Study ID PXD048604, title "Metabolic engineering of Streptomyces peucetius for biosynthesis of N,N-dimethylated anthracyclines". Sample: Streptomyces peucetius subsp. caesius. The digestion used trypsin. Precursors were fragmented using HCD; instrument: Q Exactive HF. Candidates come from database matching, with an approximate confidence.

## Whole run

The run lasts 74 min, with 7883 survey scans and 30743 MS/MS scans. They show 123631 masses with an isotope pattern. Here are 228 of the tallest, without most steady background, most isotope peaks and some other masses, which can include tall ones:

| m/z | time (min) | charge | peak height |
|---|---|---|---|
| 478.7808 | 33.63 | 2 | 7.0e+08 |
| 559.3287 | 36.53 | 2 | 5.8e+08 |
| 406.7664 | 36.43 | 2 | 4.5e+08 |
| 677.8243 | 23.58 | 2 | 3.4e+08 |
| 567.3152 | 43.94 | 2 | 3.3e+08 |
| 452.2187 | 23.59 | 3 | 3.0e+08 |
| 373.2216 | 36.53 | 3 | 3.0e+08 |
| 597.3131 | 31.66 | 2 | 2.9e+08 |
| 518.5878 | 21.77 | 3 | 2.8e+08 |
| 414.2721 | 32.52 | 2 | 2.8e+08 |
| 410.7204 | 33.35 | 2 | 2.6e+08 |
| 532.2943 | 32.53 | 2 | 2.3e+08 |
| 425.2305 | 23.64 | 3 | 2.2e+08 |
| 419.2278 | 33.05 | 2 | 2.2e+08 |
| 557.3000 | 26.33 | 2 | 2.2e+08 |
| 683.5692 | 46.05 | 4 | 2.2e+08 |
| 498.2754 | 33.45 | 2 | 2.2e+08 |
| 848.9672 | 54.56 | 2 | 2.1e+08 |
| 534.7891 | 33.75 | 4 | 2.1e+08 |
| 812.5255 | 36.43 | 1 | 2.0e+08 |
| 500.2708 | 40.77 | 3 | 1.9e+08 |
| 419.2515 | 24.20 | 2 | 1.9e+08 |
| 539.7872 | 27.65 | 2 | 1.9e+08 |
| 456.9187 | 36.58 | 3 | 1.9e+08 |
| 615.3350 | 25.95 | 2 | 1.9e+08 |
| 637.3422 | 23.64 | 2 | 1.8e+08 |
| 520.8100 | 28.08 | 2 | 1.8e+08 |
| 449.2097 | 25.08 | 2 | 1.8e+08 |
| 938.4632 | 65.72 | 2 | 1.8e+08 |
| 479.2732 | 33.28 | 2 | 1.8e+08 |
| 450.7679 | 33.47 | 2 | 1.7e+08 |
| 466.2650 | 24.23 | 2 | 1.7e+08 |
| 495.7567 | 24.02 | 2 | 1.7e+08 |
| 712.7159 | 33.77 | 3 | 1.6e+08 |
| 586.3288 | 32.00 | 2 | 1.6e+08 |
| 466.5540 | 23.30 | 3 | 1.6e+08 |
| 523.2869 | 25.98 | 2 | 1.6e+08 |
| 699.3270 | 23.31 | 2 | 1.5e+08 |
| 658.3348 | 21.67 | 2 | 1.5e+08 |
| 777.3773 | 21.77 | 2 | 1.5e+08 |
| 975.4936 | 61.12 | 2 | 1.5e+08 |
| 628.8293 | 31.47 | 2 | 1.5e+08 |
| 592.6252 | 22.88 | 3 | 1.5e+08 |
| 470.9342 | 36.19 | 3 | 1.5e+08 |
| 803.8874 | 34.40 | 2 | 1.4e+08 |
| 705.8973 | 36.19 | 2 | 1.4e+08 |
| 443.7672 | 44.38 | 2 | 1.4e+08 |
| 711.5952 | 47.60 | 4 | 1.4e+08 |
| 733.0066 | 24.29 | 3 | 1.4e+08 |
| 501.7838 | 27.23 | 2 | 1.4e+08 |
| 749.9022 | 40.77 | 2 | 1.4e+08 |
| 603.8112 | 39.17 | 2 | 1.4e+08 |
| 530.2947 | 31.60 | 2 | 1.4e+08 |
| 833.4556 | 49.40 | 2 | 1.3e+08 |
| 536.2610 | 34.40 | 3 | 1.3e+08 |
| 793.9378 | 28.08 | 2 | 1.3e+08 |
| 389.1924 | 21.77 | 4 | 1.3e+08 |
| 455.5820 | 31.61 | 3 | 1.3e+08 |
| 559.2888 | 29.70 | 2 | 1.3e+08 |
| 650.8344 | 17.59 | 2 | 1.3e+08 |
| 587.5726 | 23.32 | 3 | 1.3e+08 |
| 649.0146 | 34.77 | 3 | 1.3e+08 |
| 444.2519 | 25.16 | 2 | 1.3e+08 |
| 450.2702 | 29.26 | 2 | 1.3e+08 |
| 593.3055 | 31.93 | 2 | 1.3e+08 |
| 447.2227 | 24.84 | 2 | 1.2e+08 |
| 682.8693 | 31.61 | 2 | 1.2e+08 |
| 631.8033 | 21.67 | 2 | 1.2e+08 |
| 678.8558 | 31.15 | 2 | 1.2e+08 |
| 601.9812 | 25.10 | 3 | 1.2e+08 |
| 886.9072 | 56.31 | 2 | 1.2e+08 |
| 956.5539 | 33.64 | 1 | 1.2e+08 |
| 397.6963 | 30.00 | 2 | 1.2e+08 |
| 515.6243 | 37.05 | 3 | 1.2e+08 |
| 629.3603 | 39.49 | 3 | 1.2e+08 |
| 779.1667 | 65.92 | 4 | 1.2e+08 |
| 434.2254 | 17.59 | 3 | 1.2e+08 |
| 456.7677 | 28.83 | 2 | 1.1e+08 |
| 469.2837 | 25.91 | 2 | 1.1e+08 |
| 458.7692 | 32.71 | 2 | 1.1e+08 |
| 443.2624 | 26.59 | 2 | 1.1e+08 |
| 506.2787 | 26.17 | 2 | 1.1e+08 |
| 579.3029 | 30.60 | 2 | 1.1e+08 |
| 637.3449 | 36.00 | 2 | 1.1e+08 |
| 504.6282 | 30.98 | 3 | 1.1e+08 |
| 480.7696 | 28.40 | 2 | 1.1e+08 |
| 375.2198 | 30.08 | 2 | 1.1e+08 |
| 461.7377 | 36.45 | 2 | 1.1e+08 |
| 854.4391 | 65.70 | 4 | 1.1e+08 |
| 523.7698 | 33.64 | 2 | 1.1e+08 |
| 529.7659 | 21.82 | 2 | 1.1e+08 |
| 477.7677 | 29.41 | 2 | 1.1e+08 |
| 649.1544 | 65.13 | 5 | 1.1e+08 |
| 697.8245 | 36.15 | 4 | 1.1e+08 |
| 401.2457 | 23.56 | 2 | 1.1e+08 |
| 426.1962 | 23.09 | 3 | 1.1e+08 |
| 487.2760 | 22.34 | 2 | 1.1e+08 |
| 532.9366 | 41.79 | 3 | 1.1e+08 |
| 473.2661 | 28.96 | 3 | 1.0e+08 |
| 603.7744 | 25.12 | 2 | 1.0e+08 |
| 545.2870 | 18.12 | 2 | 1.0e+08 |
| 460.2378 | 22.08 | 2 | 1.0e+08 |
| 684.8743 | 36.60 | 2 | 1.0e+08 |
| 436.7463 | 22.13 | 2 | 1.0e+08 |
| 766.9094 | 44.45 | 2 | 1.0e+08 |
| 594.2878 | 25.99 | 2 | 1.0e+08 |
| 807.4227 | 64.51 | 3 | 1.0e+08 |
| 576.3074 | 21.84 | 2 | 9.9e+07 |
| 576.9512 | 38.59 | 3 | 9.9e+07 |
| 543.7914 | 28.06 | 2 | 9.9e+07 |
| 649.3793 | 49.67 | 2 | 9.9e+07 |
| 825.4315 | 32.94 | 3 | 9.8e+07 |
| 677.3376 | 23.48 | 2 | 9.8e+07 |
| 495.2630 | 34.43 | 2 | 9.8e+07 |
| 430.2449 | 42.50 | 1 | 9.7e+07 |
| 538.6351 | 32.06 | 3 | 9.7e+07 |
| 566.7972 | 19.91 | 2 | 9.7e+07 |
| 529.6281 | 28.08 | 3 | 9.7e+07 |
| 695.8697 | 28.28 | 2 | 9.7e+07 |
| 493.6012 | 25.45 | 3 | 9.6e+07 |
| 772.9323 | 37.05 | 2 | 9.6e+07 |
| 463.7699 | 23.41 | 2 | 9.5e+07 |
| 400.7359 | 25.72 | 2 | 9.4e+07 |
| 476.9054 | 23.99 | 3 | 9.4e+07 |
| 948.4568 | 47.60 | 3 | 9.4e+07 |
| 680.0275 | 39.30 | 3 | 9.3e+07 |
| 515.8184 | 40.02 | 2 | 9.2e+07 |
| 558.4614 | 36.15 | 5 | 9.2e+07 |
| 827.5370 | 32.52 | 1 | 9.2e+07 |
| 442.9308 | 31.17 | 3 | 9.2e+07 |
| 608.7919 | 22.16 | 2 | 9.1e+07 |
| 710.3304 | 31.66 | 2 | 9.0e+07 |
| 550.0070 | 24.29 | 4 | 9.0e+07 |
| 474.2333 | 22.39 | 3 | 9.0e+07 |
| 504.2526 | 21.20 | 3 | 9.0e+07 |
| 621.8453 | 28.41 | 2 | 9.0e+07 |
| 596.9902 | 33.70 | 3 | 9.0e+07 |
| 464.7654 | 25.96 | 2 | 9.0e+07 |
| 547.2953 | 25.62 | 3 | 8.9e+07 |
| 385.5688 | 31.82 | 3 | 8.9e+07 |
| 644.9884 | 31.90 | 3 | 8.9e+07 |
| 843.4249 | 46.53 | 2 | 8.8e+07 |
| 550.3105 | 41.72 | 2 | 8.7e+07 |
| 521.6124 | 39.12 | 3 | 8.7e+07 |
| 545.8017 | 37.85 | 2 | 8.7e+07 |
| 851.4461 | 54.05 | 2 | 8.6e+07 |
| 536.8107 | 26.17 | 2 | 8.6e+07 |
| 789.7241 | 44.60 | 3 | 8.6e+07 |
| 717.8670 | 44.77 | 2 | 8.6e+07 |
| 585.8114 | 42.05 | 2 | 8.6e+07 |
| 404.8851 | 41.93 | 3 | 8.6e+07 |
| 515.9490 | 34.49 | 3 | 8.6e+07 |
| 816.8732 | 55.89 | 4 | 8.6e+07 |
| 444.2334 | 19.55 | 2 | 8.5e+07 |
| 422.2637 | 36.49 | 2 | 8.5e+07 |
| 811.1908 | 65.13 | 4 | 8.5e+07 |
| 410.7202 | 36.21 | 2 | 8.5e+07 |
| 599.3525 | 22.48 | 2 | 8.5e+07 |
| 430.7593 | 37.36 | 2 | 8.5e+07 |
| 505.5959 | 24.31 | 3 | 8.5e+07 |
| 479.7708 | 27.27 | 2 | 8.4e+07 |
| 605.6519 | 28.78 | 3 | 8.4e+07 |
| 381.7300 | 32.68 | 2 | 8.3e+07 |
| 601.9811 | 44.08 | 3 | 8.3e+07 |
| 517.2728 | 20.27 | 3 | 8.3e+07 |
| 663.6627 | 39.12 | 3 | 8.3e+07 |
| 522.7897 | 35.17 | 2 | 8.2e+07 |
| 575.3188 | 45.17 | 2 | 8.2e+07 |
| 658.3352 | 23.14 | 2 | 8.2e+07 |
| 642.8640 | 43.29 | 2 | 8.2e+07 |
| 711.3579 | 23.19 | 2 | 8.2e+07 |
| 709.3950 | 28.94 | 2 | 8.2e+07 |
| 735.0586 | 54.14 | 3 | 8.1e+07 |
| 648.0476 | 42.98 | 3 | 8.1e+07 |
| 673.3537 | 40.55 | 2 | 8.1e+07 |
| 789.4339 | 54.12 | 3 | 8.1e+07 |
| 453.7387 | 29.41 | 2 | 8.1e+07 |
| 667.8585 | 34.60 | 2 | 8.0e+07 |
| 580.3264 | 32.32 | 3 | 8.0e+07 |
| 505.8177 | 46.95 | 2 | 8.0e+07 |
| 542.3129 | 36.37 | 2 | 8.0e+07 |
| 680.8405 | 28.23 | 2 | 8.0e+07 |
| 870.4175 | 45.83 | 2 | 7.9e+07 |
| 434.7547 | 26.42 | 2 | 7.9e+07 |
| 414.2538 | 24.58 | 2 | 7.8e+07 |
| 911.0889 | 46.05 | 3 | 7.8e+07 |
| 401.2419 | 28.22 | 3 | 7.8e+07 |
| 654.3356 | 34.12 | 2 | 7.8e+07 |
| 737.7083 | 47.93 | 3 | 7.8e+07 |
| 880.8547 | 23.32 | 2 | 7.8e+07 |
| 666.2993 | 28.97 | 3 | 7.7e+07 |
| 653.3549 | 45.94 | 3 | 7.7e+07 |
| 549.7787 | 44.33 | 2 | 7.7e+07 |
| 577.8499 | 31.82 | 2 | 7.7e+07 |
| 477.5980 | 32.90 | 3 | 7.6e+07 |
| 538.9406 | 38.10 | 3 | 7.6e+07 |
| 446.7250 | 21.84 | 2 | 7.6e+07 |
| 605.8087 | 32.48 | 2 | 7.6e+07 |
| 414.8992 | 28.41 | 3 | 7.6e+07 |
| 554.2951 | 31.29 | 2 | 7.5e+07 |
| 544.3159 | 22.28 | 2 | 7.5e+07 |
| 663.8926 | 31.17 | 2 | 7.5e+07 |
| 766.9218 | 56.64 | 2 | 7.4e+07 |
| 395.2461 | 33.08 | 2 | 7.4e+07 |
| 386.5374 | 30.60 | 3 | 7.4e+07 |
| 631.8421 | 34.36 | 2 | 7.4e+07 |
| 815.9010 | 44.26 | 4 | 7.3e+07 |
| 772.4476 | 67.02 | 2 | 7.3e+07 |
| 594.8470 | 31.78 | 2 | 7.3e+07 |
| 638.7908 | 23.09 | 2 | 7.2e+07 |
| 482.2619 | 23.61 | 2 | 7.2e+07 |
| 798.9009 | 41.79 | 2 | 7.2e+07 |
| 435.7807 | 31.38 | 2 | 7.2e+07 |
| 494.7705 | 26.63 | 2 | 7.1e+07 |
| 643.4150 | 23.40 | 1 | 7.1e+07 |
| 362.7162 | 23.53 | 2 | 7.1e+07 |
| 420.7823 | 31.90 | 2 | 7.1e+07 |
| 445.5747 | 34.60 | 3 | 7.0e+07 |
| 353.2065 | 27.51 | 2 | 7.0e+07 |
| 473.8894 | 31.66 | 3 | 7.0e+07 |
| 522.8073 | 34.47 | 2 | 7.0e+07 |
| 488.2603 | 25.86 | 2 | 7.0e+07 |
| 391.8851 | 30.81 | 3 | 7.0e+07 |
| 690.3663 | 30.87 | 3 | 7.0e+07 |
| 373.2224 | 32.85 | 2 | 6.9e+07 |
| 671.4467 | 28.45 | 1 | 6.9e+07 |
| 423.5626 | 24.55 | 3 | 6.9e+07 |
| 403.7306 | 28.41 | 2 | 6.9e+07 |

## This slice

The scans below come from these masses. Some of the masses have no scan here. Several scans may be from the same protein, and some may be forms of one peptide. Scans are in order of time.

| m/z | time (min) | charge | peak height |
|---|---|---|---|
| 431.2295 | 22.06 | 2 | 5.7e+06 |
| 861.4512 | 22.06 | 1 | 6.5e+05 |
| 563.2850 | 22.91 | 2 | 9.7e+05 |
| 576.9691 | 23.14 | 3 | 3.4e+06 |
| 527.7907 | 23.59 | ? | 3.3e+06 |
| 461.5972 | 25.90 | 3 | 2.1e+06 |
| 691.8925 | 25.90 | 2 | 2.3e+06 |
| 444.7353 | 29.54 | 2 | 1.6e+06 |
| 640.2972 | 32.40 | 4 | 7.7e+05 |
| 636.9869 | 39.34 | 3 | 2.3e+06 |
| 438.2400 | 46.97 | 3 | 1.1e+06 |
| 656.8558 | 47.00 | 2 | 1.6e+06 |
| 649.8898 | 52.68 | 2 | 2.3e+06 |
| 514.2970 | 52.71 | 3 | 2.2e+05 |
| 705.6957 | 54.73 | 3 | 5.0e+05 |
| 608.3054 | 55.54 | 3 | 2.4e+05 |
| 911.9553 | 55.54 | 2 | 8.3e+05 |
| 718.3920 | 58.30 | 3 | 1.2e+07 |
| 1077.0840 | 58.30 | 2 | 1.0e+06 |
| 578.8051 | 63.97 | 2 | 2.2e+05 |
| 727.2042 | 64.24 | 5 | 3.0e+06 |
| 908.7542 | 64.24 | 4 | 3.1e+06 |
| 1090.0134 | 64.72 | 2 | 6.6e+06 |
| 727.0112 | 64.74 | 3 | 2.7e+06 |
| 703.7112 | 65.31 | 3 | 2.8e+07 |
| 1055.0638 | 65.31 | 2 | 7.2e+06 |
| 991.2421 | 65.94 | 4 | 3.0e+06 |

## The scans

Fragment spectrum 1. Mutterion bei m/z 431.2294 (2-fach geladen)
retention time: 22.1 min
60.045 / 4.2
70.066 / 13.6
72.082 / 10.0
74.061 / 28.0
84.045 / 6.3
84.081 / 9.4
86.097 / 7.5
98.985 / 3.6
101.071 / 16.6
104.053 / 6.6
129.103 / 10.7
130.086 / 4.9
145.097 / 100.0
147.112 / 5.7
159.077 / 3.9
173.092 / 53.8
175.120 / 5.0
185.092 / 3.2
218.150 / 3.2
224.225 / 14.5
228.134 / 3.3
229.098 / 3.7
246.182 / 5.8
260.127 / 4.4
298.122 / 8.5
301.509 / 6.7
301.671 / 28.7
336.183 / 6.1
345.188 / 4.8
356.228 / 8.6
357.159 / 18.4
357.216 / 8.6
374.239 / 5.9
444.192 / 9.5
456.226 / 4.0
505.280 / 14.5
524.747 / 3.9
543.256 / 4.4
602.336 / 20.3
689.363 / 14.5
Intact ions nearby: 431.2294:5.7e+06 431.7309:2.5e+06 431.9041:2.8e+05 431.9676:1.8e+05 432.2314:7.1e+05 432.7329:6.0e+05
Sequences that fit: {"TASPMQVK": "99%"}
Explained peaks: 60.05 is immonium S, 70.07 is immonium P, 72.08 is immonium V, 74.06 is a1, 84.05 is immonium Q-NH3, 84.08 is immonium K-NH3, 101.07 is immonium Q, 104.05 is immonium M, 129.10 is y1-H2O, 130.09 is y1-NH3, 145.10 is a2, 147.11 is y1, 159.08 is int(AS), 173.09 is b2, 185.09 is int(SP), 228.13 is int(QV), 246.18 is y2, 260.13 is b3, 301.67 is y5(2+), 336.18 is y6-H2O(2+), 345.19 is y6(2+), 356.23 is y3-H2O, 357.16 is int(PMQ), 357.22 is y3-NH3, 374.24 is y3, 444.19 is int(SPMQ), 456.23 is int(PMQV), 505.28 is y4, 602.34 is y5, 689.36 is y6

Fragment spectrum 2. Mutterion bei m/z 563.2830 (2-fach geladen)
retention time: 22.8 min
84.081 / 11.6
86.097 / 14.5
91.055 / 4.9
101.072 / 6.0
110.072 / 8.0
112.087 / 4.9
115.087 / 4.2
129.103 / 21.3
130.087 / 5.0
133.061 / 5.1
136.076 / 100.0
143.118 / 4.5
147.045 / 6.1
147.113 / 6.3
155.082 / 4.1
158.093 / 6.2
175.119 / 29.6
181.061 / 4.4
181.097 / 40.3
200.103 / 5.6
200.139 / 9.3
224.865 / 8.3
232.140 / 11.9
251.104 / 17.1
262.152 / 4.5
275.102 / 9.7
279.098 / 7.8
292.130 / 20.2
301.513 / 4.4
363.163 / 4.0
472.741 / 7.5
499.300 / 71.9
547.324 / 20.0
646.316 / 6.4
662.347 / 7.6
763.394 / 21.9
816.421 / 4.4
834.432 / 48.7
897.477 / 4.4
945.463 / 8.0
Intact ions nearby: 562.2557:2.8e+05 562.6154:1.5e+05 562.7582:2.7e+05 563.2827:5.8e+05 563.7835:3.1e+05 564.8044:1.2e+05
Sequences that fit: {"YQATDTAISR": "99%"}
Explained peaks: 86.10 is immonium L/I, 101.07 is immonium Q, 112.09 is immonium R-NH3, 136.08 is immonium Y, 158.09 is y1-NH3, 175.12 is y1, 200.10 is int(QA), 262.15 is y2, 275.10 is b2-NH3, 292.13 is b2, 363.16 is b3, 472.74 is y9-H2O(2+), 547.32 is y5, 662.35 is y6, 763.39 is y7, 816.42 is y8-H2O, 834.43 is y8, 945.46 is y9-NH3

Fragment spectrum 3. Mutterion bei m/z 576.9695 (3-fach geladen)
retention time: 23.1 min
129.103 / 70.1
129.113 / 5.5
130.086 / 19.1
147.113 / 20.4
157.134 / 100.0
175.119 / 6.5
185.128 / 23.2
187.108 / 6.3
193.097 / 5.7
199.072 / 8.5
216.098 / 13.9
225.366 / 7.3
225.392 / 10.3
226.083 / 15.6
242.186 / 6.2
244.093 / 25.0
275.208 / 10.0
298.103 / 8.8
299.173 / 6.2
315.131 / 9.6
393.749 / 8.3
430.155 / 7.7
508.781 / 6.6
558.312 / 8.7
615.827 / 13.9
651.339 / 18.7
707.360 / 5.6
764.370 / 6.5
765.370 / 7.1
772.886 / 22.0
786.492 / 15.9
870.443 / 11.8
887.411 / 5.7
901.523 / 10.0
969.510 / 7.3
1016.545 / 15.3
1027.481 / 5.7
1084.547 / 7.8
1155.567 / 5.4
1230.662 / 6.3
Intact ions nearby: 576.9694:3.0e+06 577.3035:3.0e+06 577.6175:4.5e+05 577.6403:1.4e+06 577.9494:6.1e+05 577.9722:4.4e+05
Sequences that fit: none found

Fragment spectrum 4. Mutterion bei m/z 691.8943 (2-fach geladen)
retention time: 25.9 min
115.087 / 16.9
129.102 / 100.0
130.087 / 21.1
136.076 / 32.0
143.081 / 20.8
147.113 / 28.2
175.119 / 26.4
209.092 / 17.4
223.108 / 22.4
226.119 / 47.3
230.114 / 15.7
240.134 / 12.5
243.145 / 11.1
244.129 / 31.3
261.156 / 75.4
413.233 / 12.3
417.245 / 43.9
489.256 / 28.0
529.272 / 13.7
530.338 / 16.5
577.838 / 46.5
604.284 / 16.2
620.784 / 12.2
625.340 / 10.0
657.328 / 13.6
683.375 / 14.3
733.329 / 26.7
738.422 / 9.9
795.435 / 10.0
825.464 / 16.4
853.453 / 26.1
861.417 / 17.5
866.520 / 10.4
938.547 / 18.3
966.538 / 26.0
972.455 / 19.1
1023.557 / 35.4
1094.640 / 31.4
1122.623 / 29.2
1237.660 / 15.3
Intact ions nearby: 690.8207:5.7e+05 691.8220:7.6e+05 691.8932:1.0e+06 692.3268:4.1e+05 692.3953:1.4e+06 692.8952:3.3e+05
Sequences that fit: {"IDSGRQPVIGVNK": "99%"}
Explained peaks: 129.10 is y1-H2O, 130.09 is y1-NH3, 147.11 is y1, 226.12 is int(QP), 243.15 is y2-H2O, 244.13 is y2-NH3, 261.16 is y2, 417.25 is y4, 529.27 is b5, 577.84 is y11(2+), 657.33 is b6, 683.38 is p-NH3(2+), 853.45 is b8, 938.55 is a9, 966.54 is b9, 1023.56 is b10, 1122.62 is b11

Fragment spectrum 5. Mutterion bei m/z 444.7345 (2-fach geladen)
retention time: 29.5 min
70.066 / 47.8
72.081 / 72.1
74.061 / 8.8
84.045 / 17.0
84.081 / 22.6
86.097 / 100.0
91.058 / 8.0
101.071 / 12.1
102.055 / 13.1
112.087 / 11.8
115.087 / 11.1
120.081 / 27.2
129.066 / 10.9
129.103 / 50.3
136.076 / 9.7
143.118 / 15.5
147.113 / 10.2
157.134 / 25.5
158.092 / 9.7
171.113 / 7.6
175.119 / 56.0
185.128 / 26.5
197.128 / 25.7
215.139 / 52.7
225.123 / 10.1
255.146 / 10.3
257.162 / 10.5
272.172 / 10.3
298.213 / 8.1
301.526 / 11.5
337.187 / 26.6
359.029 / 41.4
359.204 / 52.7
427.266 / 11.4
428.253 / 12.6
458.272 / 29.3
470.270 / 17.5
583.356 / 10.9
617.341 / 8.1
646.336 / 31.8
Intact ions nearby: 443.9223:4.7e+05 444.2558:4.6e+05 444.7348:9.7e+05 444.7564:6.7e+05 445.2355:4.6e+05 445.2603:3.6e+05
Sequences that fit: {"EIGMVPSR": "95%"}
Explained peaks: 70.07 is immonium P, 72.08 is immonium V, 84.05 is immonium E-H2O, 86.10 is immonium L/I, 102.06 is a1, 112.09 is immonium R-NH3, 143.12 is int(IG-CO), 158.09 is y1-NH3, 171.11 is int(IG), 175.12 is y1, 197.13 is int(VP), 215.14 is a2, 225.12 is b2-H2O, 359.20 is y3, 458.27 is y4, 646.34 is y6

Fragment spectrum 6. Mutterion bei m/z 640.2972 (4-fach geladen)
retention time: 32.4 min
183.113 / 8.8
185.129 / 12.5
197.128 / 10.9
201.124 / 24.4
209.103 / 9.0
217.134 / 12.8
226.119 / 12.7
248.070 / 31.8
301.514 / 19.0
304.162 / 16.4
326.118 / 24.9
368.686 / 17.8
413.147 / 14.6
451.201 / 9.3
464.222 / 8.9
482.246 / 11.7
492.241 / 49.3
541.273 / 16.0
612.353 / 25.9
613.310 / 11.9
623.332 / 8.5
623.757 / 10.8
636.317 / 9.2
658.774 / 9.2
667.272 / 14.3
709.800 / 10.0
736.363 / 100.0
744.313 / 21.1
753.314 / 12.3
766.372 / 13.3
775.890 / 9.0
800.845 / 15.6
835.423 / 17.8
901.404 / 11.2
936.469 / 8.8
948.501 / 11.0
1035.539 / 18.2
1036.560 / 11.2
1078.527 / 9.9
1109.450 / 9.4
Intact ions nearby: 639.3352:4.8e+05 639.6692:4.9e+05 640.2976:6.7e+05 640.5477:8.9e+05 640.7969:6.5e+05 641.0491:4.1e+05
Sequences that fit: no peptide assigned

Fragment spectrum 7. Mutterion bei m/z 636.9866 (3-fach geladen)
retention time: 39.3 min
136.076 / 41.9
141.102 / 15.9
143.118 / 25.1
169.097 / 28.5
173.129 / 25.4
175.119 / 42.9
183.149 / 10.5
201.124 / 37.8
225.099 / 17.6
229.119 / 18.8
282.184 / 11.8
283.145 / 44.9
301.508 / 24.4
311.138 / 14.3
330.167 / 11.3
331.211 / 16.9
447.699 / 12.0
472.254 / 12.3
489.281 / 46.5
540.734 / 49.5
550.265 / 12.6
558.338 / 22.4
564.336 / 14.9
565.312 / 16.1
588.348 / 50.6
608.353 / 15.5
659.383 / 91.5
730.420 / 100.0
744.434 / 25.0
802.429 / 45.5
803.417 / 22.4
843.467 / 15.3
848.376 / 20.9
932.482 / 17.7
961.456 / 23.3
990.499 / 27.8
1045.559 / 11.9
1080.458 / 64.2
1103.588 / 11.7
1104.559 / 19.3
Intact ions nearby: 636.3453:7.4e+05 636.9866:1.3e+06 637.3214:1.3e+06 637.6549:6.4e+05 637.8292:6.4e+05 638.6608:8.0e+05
Sequences that fit: {"PDLSHGATDADVAAVNSLR": "60%", "PDLSHGTDAADVAAVNSLR": "30%"}
More than one sequence is compatible with the scan.
Explained peaks (first sequence): 173.13 is int(LS-CO), 175.12 is y1, 201.12 is int(LS), 225.10 is int(SH), 229.12 is int(DL), 447.70 is b9(2+), 472.25 is y4-NH3, 489.28 is y4, 540.73 is b11(2+), 550.27 is b5, 588.35 is y5, 659.38 is y6, 730.42 is y7, 1080.46 is b11

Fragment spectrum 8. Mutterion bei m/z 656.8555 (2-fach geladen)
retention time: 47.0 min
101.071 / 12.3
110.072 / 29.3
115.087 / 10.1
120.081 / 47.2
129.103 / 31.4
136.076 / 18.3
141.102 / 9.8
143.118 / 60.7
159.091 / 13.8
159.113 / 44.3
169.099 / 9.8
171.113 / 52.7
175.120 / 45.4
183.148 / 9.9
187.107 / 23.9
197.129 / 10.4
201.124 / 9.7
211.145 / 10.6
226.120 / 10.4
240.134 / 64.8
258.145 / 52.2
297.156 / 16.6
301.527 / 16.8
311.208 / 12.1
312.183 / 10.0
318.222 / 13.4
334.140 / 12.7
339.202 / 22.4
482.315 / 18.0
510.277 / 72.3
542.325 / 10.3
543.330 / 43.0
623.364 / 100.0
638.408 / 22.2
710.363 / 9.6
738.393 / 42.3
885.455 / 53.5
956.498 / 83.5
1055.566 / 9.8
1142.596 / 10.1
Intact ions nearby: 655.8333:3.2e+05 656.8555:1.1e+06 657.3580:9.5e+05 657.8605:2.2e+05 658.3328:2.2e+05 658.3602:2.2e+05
Sequences that fit: {"GLSVAFDLPTHR": "99%"}
Explained peaks: 110.07 is immonium H, 120.08 is immonium F, 143.12 is a2, 159.11 is int(SV-CO), 169.10 is int(SV-H2O), 171.11 is b2, 175.12 is y1, 183.15 is int(LP-CO), 187.11 is int(SV), 201.12 is int(LS), 211.15 is int(LP), 240.13 is b3-H2O, 258.15 is b3, 312.18 is y2, 334.14 is int(AFD), 339.20 is b4-H2O, 510.28 is y4, 623.36 is y5, 738.39 is y6, 885.46 is y7, 956.50 is y8, 1055.57 is y9, 1142.60 is y10

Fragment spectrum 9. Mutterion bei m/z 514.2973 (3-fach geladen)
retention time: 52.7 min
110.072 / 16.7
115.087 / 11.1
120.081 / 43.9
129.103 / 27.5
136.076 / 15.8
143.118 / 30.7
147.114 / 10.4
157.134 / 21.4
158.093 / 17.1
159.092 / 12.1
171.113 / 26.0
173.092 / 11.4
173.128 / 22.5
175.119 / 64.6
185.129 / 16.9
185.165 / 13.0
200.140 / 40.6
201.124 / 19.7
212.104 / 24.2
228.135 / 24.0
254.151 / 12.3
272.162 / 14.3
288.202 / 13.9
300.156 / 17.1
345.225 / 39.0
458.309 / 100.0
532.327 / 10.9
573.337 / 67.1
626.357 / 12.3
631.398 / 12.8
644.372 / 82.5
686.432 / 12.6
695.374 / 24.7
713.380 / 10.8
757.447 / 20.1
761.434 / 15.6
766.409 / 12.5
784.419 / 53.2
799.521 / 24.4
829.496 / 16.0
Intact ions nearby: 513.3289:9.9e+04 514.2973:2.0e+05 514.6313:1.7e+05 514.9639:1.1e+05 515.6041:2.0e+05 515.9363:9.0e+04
Sequences that fit: {"[+57.0215]-KPETLSALADLGIR": "40%", "KPE[+57.0215]TLSALADLGIR": "25%", "K[+57.0215]PETLSALADLGIR": "10%"}
Same sequence; the site is what is uncertain.
Explained peaks (first sequence): 143.12 is int(LG-CO), 157.13 is int(AL-CO), 158.09 is y1-NH3, 171.11 is int(LG), 173.13 is int(LS-CO), 175.12 is y1, 185.13 is int(AL), 201.12 is int(LS), 254.15 is int(LSA-H2O), 272.16 is int(LSA), 288.20 is y2, 300.16 is int(LAD), 345.23 is y3, 458.31 is y4, 573.34 is y5, 626.36 is b5, 644.37 is y6, 695.37 is b6-H2O, 713.38 is b6, 757.45 is y7, 766.41 is b7-H2O, 784.42 is b7

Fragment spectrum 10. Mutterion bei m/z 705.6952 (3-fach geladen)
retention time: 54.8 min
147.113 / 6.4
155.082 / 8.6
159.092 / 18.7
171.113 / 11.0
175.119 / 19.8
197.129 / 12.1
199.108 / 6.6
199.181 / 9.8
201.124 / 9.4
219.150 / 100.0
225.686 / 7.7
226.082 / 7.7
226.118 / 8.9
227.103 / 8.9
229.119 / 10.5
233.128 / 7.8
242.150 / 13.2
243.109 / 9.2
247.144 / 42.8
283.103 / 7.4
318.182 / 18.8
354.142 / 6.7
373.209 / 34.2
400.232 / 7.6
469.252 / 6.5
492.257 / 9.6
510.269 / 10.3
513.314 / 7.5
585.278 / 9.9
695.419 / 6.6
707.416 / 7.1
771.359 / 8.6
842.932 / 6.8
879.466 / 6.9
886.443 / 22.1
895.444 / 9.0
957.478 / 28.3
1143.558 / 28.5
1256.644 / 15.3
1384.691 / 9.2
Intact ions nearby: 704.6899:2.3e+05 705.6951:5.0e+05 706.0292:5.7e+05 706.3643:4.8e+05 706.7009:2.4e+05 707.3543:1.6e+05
Sequences that fit: {"FVAAVENGALWATQFHPEK": "99%"}
Explained peaks: 147.11 is y1, 159.09 is immonium W, 171.11 is int(VA), 199.11 is int(PE-CO), 201.12 is int(VE-CO), 219.15 is a2, 227.10 is int(PE), 229.12 is int(VE), 242.15 is int(VAA), 243.11 is int(NGA), 247.14 is b2, 318.18 is b3, 373.21 is y3, 492.26 is y4-H2O, 510.27 is y4, 886.44 is y7, 957.48 is y8, 1143.56 is y9, 1256.64 is y10, 1384.69 is y12

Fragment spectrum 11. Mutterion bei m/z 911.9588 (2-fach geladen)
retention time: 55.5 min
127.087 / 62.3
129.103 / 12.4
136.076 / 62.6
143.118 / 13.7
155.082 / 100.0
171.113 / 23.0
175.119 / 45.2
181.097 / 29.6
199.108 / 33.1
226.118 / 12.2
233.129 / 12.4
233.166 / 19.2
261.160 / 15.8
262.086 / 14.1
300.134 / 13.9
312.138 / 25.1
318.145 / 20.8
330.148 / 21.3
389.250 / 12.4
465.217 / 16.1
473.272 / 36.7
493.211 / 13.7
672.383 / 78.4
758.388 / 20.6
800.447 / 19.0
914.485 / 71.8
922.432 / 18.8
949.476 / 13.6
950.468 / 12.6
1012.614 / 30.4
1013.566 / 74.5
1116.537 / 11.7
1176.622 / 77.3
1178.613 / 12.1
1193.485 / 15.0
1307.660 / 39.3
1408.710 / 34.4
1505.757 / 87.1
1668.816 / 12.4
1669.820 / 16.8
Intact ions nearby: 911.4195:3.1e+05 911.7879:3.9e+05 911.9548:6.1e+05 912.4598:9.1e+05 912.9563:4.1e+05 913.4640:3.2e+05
Sequences that fit: {"GPYPTMYVNQPWTIR": "90%"}
Explained peaks: 127.09 is a2, 136.08 is immonium Y, 155.08 is b2, 171.11 is int(PT-CO), 175.12 is y1, 181.10 is int(PT-H2O), 199.11 is int(PT), 226.12 is int(QP), 300.13 is b3-H2O, 312.14 is int(PTM-H2O), 318.15 is b3, 330.15 is int(PTM), 389.25 is y3, 493.21 is int(YPTM), 672.38 is y5, 800.45 is y6, 914.49 is y7, 1176.62 is y9, 1307.66 is y10, 1408.71 is y11, 1505.76 is y12, 1668.82 is y13, 1669.82 is y13+i

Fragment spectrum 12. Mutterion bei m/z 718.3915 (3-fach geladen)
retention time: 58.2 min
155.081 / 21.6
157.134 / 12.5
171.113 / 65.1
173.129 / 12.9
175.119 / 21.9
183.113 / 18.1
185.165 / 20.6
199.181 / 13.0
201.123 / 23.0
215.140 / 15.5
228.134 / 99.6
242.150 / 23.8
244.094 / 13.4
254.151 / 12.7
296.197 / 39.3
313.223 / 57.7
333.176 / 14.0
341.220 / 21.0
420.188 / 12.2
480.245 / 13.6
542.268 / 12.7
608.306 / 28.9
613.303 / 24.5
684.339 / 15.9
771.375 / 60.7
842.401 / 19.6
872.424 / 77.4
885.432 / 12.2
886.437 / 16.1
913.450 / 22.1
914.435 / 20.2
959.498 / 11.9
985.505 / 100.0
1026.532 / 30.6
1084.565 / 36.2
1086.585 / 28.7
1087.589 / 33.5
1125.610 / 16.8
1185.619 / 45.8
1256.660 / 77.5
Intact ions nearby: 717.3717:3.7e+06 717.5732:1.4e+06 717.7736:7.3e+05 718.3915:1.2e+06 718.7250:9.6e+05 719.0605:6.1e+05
Sequences that fit: {"VAGILTDAGVATVITSAATHER": "99%"}
Explained peaks: 171.11 is b2, 173.13 is int(TV-CO), 175.12 is y1, 183.11 is int(TV-H2O), 201.12 is int(TV), 215.14 is int(LT), 228.13 is b3, 242.15 is int(AGI), 244.09 is int(DAG), 313.22 is a4, 341.22 is b4, 542.27 is y4, 613.30 is y5, 684.34 is y6, 771.38 is y7, 872.42 is y8, 985.51 is y9, 1084.57 is y10, 1185.62 is y11, 1256.66 is y12

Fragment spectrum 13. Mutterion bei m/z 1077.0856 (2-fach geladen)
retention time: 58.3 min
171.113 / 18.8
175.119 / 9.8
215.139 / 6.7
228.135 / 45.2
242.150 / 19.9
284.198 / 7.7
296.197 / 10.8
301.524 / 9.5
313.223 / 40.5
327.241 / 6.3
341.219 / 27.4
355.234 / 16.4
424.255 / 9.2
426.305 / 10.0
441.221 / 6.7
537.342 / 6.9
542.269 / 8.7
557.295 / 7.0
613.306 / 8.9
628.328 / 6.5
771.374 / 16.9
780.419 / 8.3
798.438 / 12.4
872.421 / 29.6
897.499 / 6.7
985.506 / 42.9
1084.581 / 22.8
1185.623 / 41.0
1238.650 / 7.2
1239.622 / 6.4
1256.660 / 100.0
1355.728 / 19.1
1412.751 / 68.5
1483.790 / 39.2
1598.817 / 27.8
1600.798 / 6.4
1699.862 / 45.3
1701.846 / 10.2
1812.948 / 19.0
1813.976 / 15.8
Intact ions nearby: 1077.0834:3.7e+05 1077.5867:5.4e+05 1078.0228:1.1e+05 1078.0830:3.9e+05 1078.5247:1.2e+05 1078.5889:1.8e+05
The same neutral mass as scan 12, in a different charge state and at about the same time. Shared peaks include scan 12's y4, y5, y7, y8, y9, y10, y11 and y12.
Sequences that fit: {"VAGILTDAGVATVITSAATHER": "99%"}
Explained peaks: 171.11 is b2, 175.12 is y1, 215.14 is int(LT), 228.14 is b3, 242.15 is int(AGI), 284.20 is int(GIL), 313.22 is a4, 341.22 is b4, 355.23 is int(AGIL), 441.22 is y3, 537.34 is b6-H2O, 542.27 is y4, 613.31 is y5, 771.37 is y7, 780.42 is b9-H2O, 798.44 is b9, 872.42 is y8, 897.50 is b10, 985.51 is y9, 1084.58 is y10, 1185.62 is y11, 1238.65 is y12-H2O, 1256.66 is y12, 1355.73 is y13, 1412.75 is y14, 1483.79 is y15, 1598.82 is y16, 1699.86 is y17, 1812.95 is y18

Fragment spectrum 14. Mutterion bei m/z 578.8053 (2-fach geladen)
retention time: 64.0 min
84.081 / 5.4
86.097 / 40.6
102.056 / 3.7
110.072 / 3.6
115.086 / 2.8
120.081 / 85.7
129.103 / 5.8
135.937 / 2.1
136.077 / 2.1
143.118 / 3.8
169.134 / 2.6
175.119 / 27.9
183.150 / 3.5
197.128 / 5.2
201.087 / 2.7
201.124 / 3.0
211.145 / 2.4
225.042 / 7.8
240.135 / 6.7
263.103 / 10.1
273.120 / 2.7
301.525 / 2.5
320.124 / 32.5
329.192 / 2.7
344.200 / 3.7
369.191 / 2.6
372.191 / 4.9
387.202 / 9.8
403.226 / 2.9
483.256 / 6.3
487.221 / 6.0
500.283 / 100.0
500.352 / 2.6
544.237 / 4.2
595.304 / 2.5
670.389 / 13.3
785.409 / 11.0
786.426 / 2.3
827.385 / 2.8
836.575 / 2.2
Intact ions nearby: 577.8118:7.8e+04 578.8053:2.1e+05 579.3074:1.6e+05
Sequences that fit: {"[-17.0265]-QLFDGIPLDR": "99%"}
Explained peaks: 86.10 is immonium L/I, 120.08 is immonium F, 175.12 is y1, 183.15 is int(IP-CO), 197.13 is a2, 211.15 is int(IP), 263.10 is int(FD), 273.12 is y2-NH3, 320.12 is int(FDG), 344.20 is a3, 372.19 is b3, 403.23 is y3, 483.26 is y4-NH3, 487.22 is b4, 500.28 is y4, 544.24 is b5, 670.39 is y6, 785.41 is y7

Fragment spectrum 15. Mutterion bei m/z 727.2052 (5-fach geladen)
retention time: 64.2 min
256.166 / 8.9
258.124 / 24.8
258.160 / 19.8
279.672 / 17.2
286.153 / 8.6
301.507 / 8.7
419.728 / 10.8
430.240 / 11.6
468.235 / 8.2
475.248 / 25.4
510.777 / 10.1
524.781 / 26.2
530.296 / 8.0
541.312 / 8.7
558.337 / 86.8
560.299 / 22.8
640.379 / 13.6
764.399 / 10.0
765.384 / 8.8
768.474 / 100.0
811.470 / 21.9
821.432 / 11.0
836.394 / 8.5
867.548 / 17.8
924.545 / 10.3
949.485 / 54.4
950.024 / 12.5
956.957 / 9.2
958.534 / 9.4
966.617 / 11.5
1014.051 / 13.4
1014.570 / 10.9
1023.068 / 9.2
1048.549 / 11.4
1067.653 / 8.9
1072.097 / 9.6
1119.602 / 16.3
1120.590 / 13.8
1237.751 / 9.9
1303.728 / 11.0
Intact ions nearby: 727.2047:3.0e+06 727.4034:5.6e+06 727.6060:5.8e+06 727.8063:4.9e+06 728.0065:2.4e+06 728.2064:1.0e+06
Sequences that fit: {"IAAAHGATAGQVALAWVQQQADVHGLTVVPIPGTRK": "90%"}
Explained peaks: 256.17 is b3, 258.12 is int(AW), 258.16 is int(WV-CO), 279.67 is y5(2+), 286.15 is int(WV), 475.25 is b11(2+), 524.78 is b12(2+), 541.31 is y5-NH3, 558.34 is y5, 560.30 is b13(2+), 764.40 is b9, 768.47 is y7, 821.43 is b10, 867.55 is y8, 949.49 is b11, 950.02 is y18-NH3(2+), 958.53 is y18(2+), 966.62 is y9, 1014.05 is y19-NH3(2+), 1048.55 is b12, 1067.65 is y10, 1072.10 is y20(2+), 1119.60 is b13, 1120.59 is b23-H2O(2+), 1237.75 is y12, 1303.73 is b15

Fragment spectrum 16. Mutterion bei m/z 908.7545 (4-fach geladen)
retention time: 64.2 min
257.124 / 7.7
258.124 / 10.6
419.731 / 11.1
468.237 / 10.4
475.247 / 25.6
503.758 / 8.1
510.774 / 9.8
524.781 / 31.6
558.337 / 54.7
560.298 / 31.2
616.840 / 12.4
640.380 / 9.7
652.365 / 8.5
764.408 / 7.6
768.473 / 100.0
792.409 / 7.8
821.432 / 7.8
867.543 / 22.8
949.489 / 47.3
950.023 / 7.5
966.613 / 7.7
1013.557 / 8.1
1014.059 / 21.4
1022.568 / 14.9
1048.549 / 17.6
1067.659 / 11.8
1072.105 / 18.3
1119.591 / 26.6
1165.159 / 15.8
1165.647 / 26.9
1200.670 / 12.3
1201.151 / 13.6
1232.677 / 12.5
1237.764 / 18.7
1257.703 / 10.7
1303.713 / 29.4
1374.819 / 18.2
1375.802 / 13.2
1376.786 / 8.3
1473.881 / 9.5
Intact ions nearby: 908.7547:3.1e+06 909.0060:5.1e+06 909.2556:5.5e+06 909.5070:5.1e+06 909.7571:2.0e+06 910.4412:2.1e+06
The same neutral mass as scan 15, at another charge and at about the same time. Recurring here: that scan's b15, y5, y7, y8, y9, y10, y12 and y20(2+).
Sequences that fit: {"IAAAHGATAGQVALAWVQQQADVHGLTVVPIPGTRK": "90%"}
Explained peaks: 257.12 is int(QQ), 258.12 is int(AW), 475.25 is b11(2+), 524.78 is b12(2+), 558.34 is y5, 560.30 is b13(2+), 616.84 is b14(2+), 652.37 is b15(2+), 764.41 is b9, 768.47 is y7, 821.43 is b10, 867.54 is y8, 949.49 is b11, 950.02 is y18-NH3(2+), 966.61 is y9, 1013.56 is y19-H2O(2+), 1014.06 is y19-NH3(2+), 1022.57 is y19(2+), 1048.55 is b12, 1067.66 is y10, 1072.11 is y20(2+), 1119.59 is b13, 1165.16 is y21(2+), 1200.67 is y22(2+), 1232.68 is b14, 1237.76 is y12, 1303.71 is b15, 1374.82 is y13, 1473.88 is y14

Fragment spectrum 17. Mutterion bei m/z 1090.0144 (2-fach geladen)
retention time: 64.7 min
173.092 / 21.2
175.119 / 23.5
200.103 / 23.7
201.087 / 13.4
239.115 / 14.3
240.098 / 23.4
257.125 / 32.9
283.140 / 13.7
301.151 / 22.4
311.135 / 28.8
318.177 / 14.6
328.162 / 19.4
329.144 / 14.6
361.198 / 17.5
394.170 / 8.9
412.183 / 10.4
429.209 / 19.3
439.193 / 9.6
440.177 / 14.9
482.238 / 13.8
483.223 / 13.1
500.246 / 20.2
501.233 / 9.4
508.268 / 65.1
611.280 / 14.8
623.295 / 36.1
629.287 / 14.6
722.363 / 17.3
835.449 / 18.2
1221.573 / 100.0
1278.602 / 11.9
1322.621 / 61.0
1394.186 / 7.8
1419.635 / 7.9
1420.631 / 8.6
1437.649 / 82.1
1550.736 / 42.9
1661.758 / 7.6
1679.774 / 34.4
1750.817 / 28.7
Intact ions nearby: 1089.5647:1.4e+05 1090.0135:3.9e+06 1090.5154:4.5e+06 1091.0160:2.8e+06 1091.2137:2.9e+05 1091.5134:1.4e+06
Sequences that fit: {"TAQQAEIDTPC[+57.0215]ELVDFWR": "99%"}
Explained peaks: 173.09 is b2, 175.12 is y1, 200.10 is int(AQ), 201.09 is int(AE), 257.13 is int(QQ), 283.14 is b3-H2O, 301.15 is b3, 311.14 is int(QAE-H2O), 328.16 is int(AQQ), 329.14 is int(QAE), 361.20 is y2, 412.18 is b4-NH3, 429.21 is b4, 482.24 is b5-H2O, 483.22 is b5-NH3, 500.25 is b5, 508.27 is y3, 623.30 is y4, 629.29 is b6, 722.36 is y5, 835.45 is y6, 1221.57 is y9, 1322.62 is y10, 1419.64 is y11-H2O, 1420.63 is y11-NH3, 1437.65 is y11, 1550.74 is y12, 1661.76 is y13-H2O, 1679.77 is y13, 1750.82 is y14

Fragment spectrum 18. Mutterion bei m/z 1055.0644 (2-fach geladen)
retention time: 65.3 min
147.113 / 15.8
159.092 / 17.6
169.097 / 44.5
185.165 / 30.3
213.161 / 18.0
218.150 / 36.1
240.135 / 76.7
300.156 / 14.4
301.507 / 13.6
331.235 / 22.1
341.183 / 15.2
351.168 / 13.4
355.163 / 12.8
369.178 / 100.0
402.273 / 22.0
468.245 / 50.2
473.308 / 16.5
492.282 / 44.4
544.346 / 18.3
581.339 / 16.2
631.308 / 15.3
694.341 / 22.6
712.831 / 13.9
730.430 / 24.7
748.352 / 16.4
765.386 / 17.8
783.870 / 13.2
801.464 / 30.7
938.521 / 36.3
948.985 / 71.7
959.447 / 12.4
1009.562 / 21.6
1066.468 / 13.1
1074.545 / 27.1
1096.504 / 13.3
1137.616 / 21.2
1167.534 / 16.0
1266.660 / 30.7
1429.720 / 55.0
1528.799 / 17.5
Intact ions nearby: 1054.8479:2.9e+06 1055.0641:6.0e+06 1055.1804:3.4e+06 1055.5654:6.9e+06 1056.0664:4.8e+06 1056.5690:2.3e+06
Sequences that fit: {"IVPAAEVYEQAHAWAAALAK": "99%"}
Explained peaks: 147.11 is y1, 159.09 is immonium W, 169.10 is int(PA), 185.17 is a2, 213.16 is b2, 218.15 is y2, 240.14 is int(PAA), 300.16 is int(AEV), 331.24 is y3, 369.18 is int(PAAE), 402.27 is y4, 468.25 is int(PAAEV), 473.31 is y5, 544.35 is y6, 631.31 is int(PAAEVY), 730.43 is y7, 801.46 is y8, 938.52 is y9, 948.99 is y18(2+), 1009.56 is y10, 1137.62 is y11, 1266.66 is y12, 1429.72 is y13, 1528.80 is y14

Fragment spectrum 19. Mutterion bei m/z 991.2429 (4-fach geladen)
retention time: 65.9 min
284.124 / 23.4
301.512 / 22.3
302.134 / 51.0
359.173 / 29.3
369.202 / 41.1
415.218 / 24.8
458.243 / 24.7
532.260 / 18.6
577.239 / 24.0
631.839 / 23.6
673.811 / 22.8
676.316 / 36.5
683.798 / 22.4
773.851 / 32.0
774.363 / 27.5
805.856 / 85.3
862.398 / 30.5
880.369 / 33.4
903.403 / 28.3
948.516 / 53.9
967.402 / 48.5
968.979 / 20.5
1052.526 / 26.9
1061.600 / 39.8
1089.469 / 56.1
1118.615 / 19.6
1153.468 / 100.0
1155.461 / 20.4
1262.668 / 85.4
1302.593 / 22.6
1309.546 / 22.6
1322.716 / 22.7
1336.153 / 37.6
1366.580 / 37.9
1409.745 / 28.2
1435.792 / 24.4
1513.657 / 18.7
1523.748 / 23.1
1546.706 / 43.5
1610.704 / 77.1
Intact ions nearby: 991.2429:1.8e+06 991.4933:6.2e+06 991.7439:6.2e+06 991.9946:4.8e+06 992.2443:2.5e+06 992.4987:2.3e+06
Sequences that fit: {"LTAETSSGGLGFGLPLAHLTISDLPFGGVGESGM[+15.9949]GSYHGR": "90%"}
Explained peaks: 284.12 is int(TAE-H2O), 302.13 is int(TAE), 359.17 is int(PFGG), 369.20 is y3, 415.22 is b4, 458.24 is int(PFGGV), 532.26 is y4, 577.24 is y11(2+), 676.32 is y6, 683.80 is y14(2+), 773.85 is y16-CH4SO(2+), 805.86 is y16(2+), 862.40 is y17(2+), 880.37 is y8, 903.40 is y9-CH4SO, 967.40 is y9, 1089.47 is y11-CH4SO, 1153.47 is y11, 1309.55 is y13, 1336.15 is y26(2+), 1366.58 is y14, 1513.66 is y15, 1546.71 is y16-CH4SO, 1610.70 is y16

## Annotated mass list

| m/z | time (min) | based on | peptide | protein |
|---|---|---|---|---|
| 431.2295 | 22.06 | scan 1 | TASPMQVK | - |
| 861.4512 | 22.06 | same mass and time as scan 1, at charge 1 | TASPMQVK | - |
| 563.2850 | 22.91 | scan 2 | YQATDTAISR | - |
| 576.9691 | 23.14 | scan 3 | unknown | - |
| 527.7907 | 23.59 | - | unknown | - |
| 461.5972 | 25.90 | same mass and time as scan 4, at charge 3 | IDSGRQPVIGVNK | scpA |
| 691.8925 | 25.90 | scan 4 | IDSGRQPVIGVNK | scpA |
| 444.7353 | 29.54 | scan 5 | EIGMVPSR | - |
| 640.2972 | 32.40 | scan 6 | unknown | - |
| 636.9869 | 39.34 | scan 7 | PDLSHGATDADVAAVNSLR (uncertain) | - |
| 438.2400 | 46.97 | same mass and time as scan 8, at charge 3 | GLSVAFDLPTHR | scpA |
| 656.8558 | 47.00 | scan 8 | GLSVAFDLPTHR | scpA |
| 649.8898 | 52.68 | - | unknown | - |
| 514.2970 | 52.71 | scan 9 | [+57.0215]-KPETLSALADLGIR (only a guess) | - |
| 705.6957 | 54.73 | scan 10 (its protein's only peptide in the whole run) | FVAAVENGALWATQFHPEK | hisH (rests on one peptide) |
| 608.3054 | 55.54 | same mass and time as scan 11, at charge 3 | GPYPTMYVNQPWTIR | scpA |
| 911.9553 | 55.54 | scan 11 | GPYPTMYVNQPWTIR | scpA |
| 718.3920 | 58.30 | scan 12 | VAGILTDAGVATVITSAATHER | - |
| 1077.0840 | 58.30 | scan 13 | VAGILTDAGVATVITSAATHER | - |
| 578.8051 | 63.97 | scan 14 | [-17.0265]-QLFDGIPLDR | scpA |
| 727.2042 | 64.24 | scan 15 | IAAAHGATAGQVALAWVQQQADVHGLTVVPIPGTRK | - |
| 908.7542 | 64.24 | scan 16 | IAAAHGATAGQVALAWVQQQADVHGLTVVPIPGTRK | - |
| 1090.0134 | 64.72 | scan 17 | TAQQAEIDTPC[+57.0215]ELVDFWR | - |
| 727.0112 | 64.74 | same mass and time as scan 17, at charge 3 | TAQQAEIDTPC[+57.0215]ELVDFWR | - |
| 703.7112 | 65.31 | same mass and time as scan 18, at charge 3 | IVPAAEVYEQAHAWAAALAK | - |
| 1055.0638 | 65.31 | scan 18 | IVPAAEVYEQAHAWAAALAK | - |
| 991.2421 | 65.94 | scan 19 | LTAETSSGGLGFGLPLAHLTISDLPFGGVGESGM[+15.9949]GSYHGR | - |

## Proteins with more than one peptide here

- Scans 4, 8, 11 and 14: 4 peptides of methylmalonyl-CoA mutase (scpA, A0ABY6I019). These scans cover residues 76-90, 115-126, 154-163 and 460-472 of its 735 residues.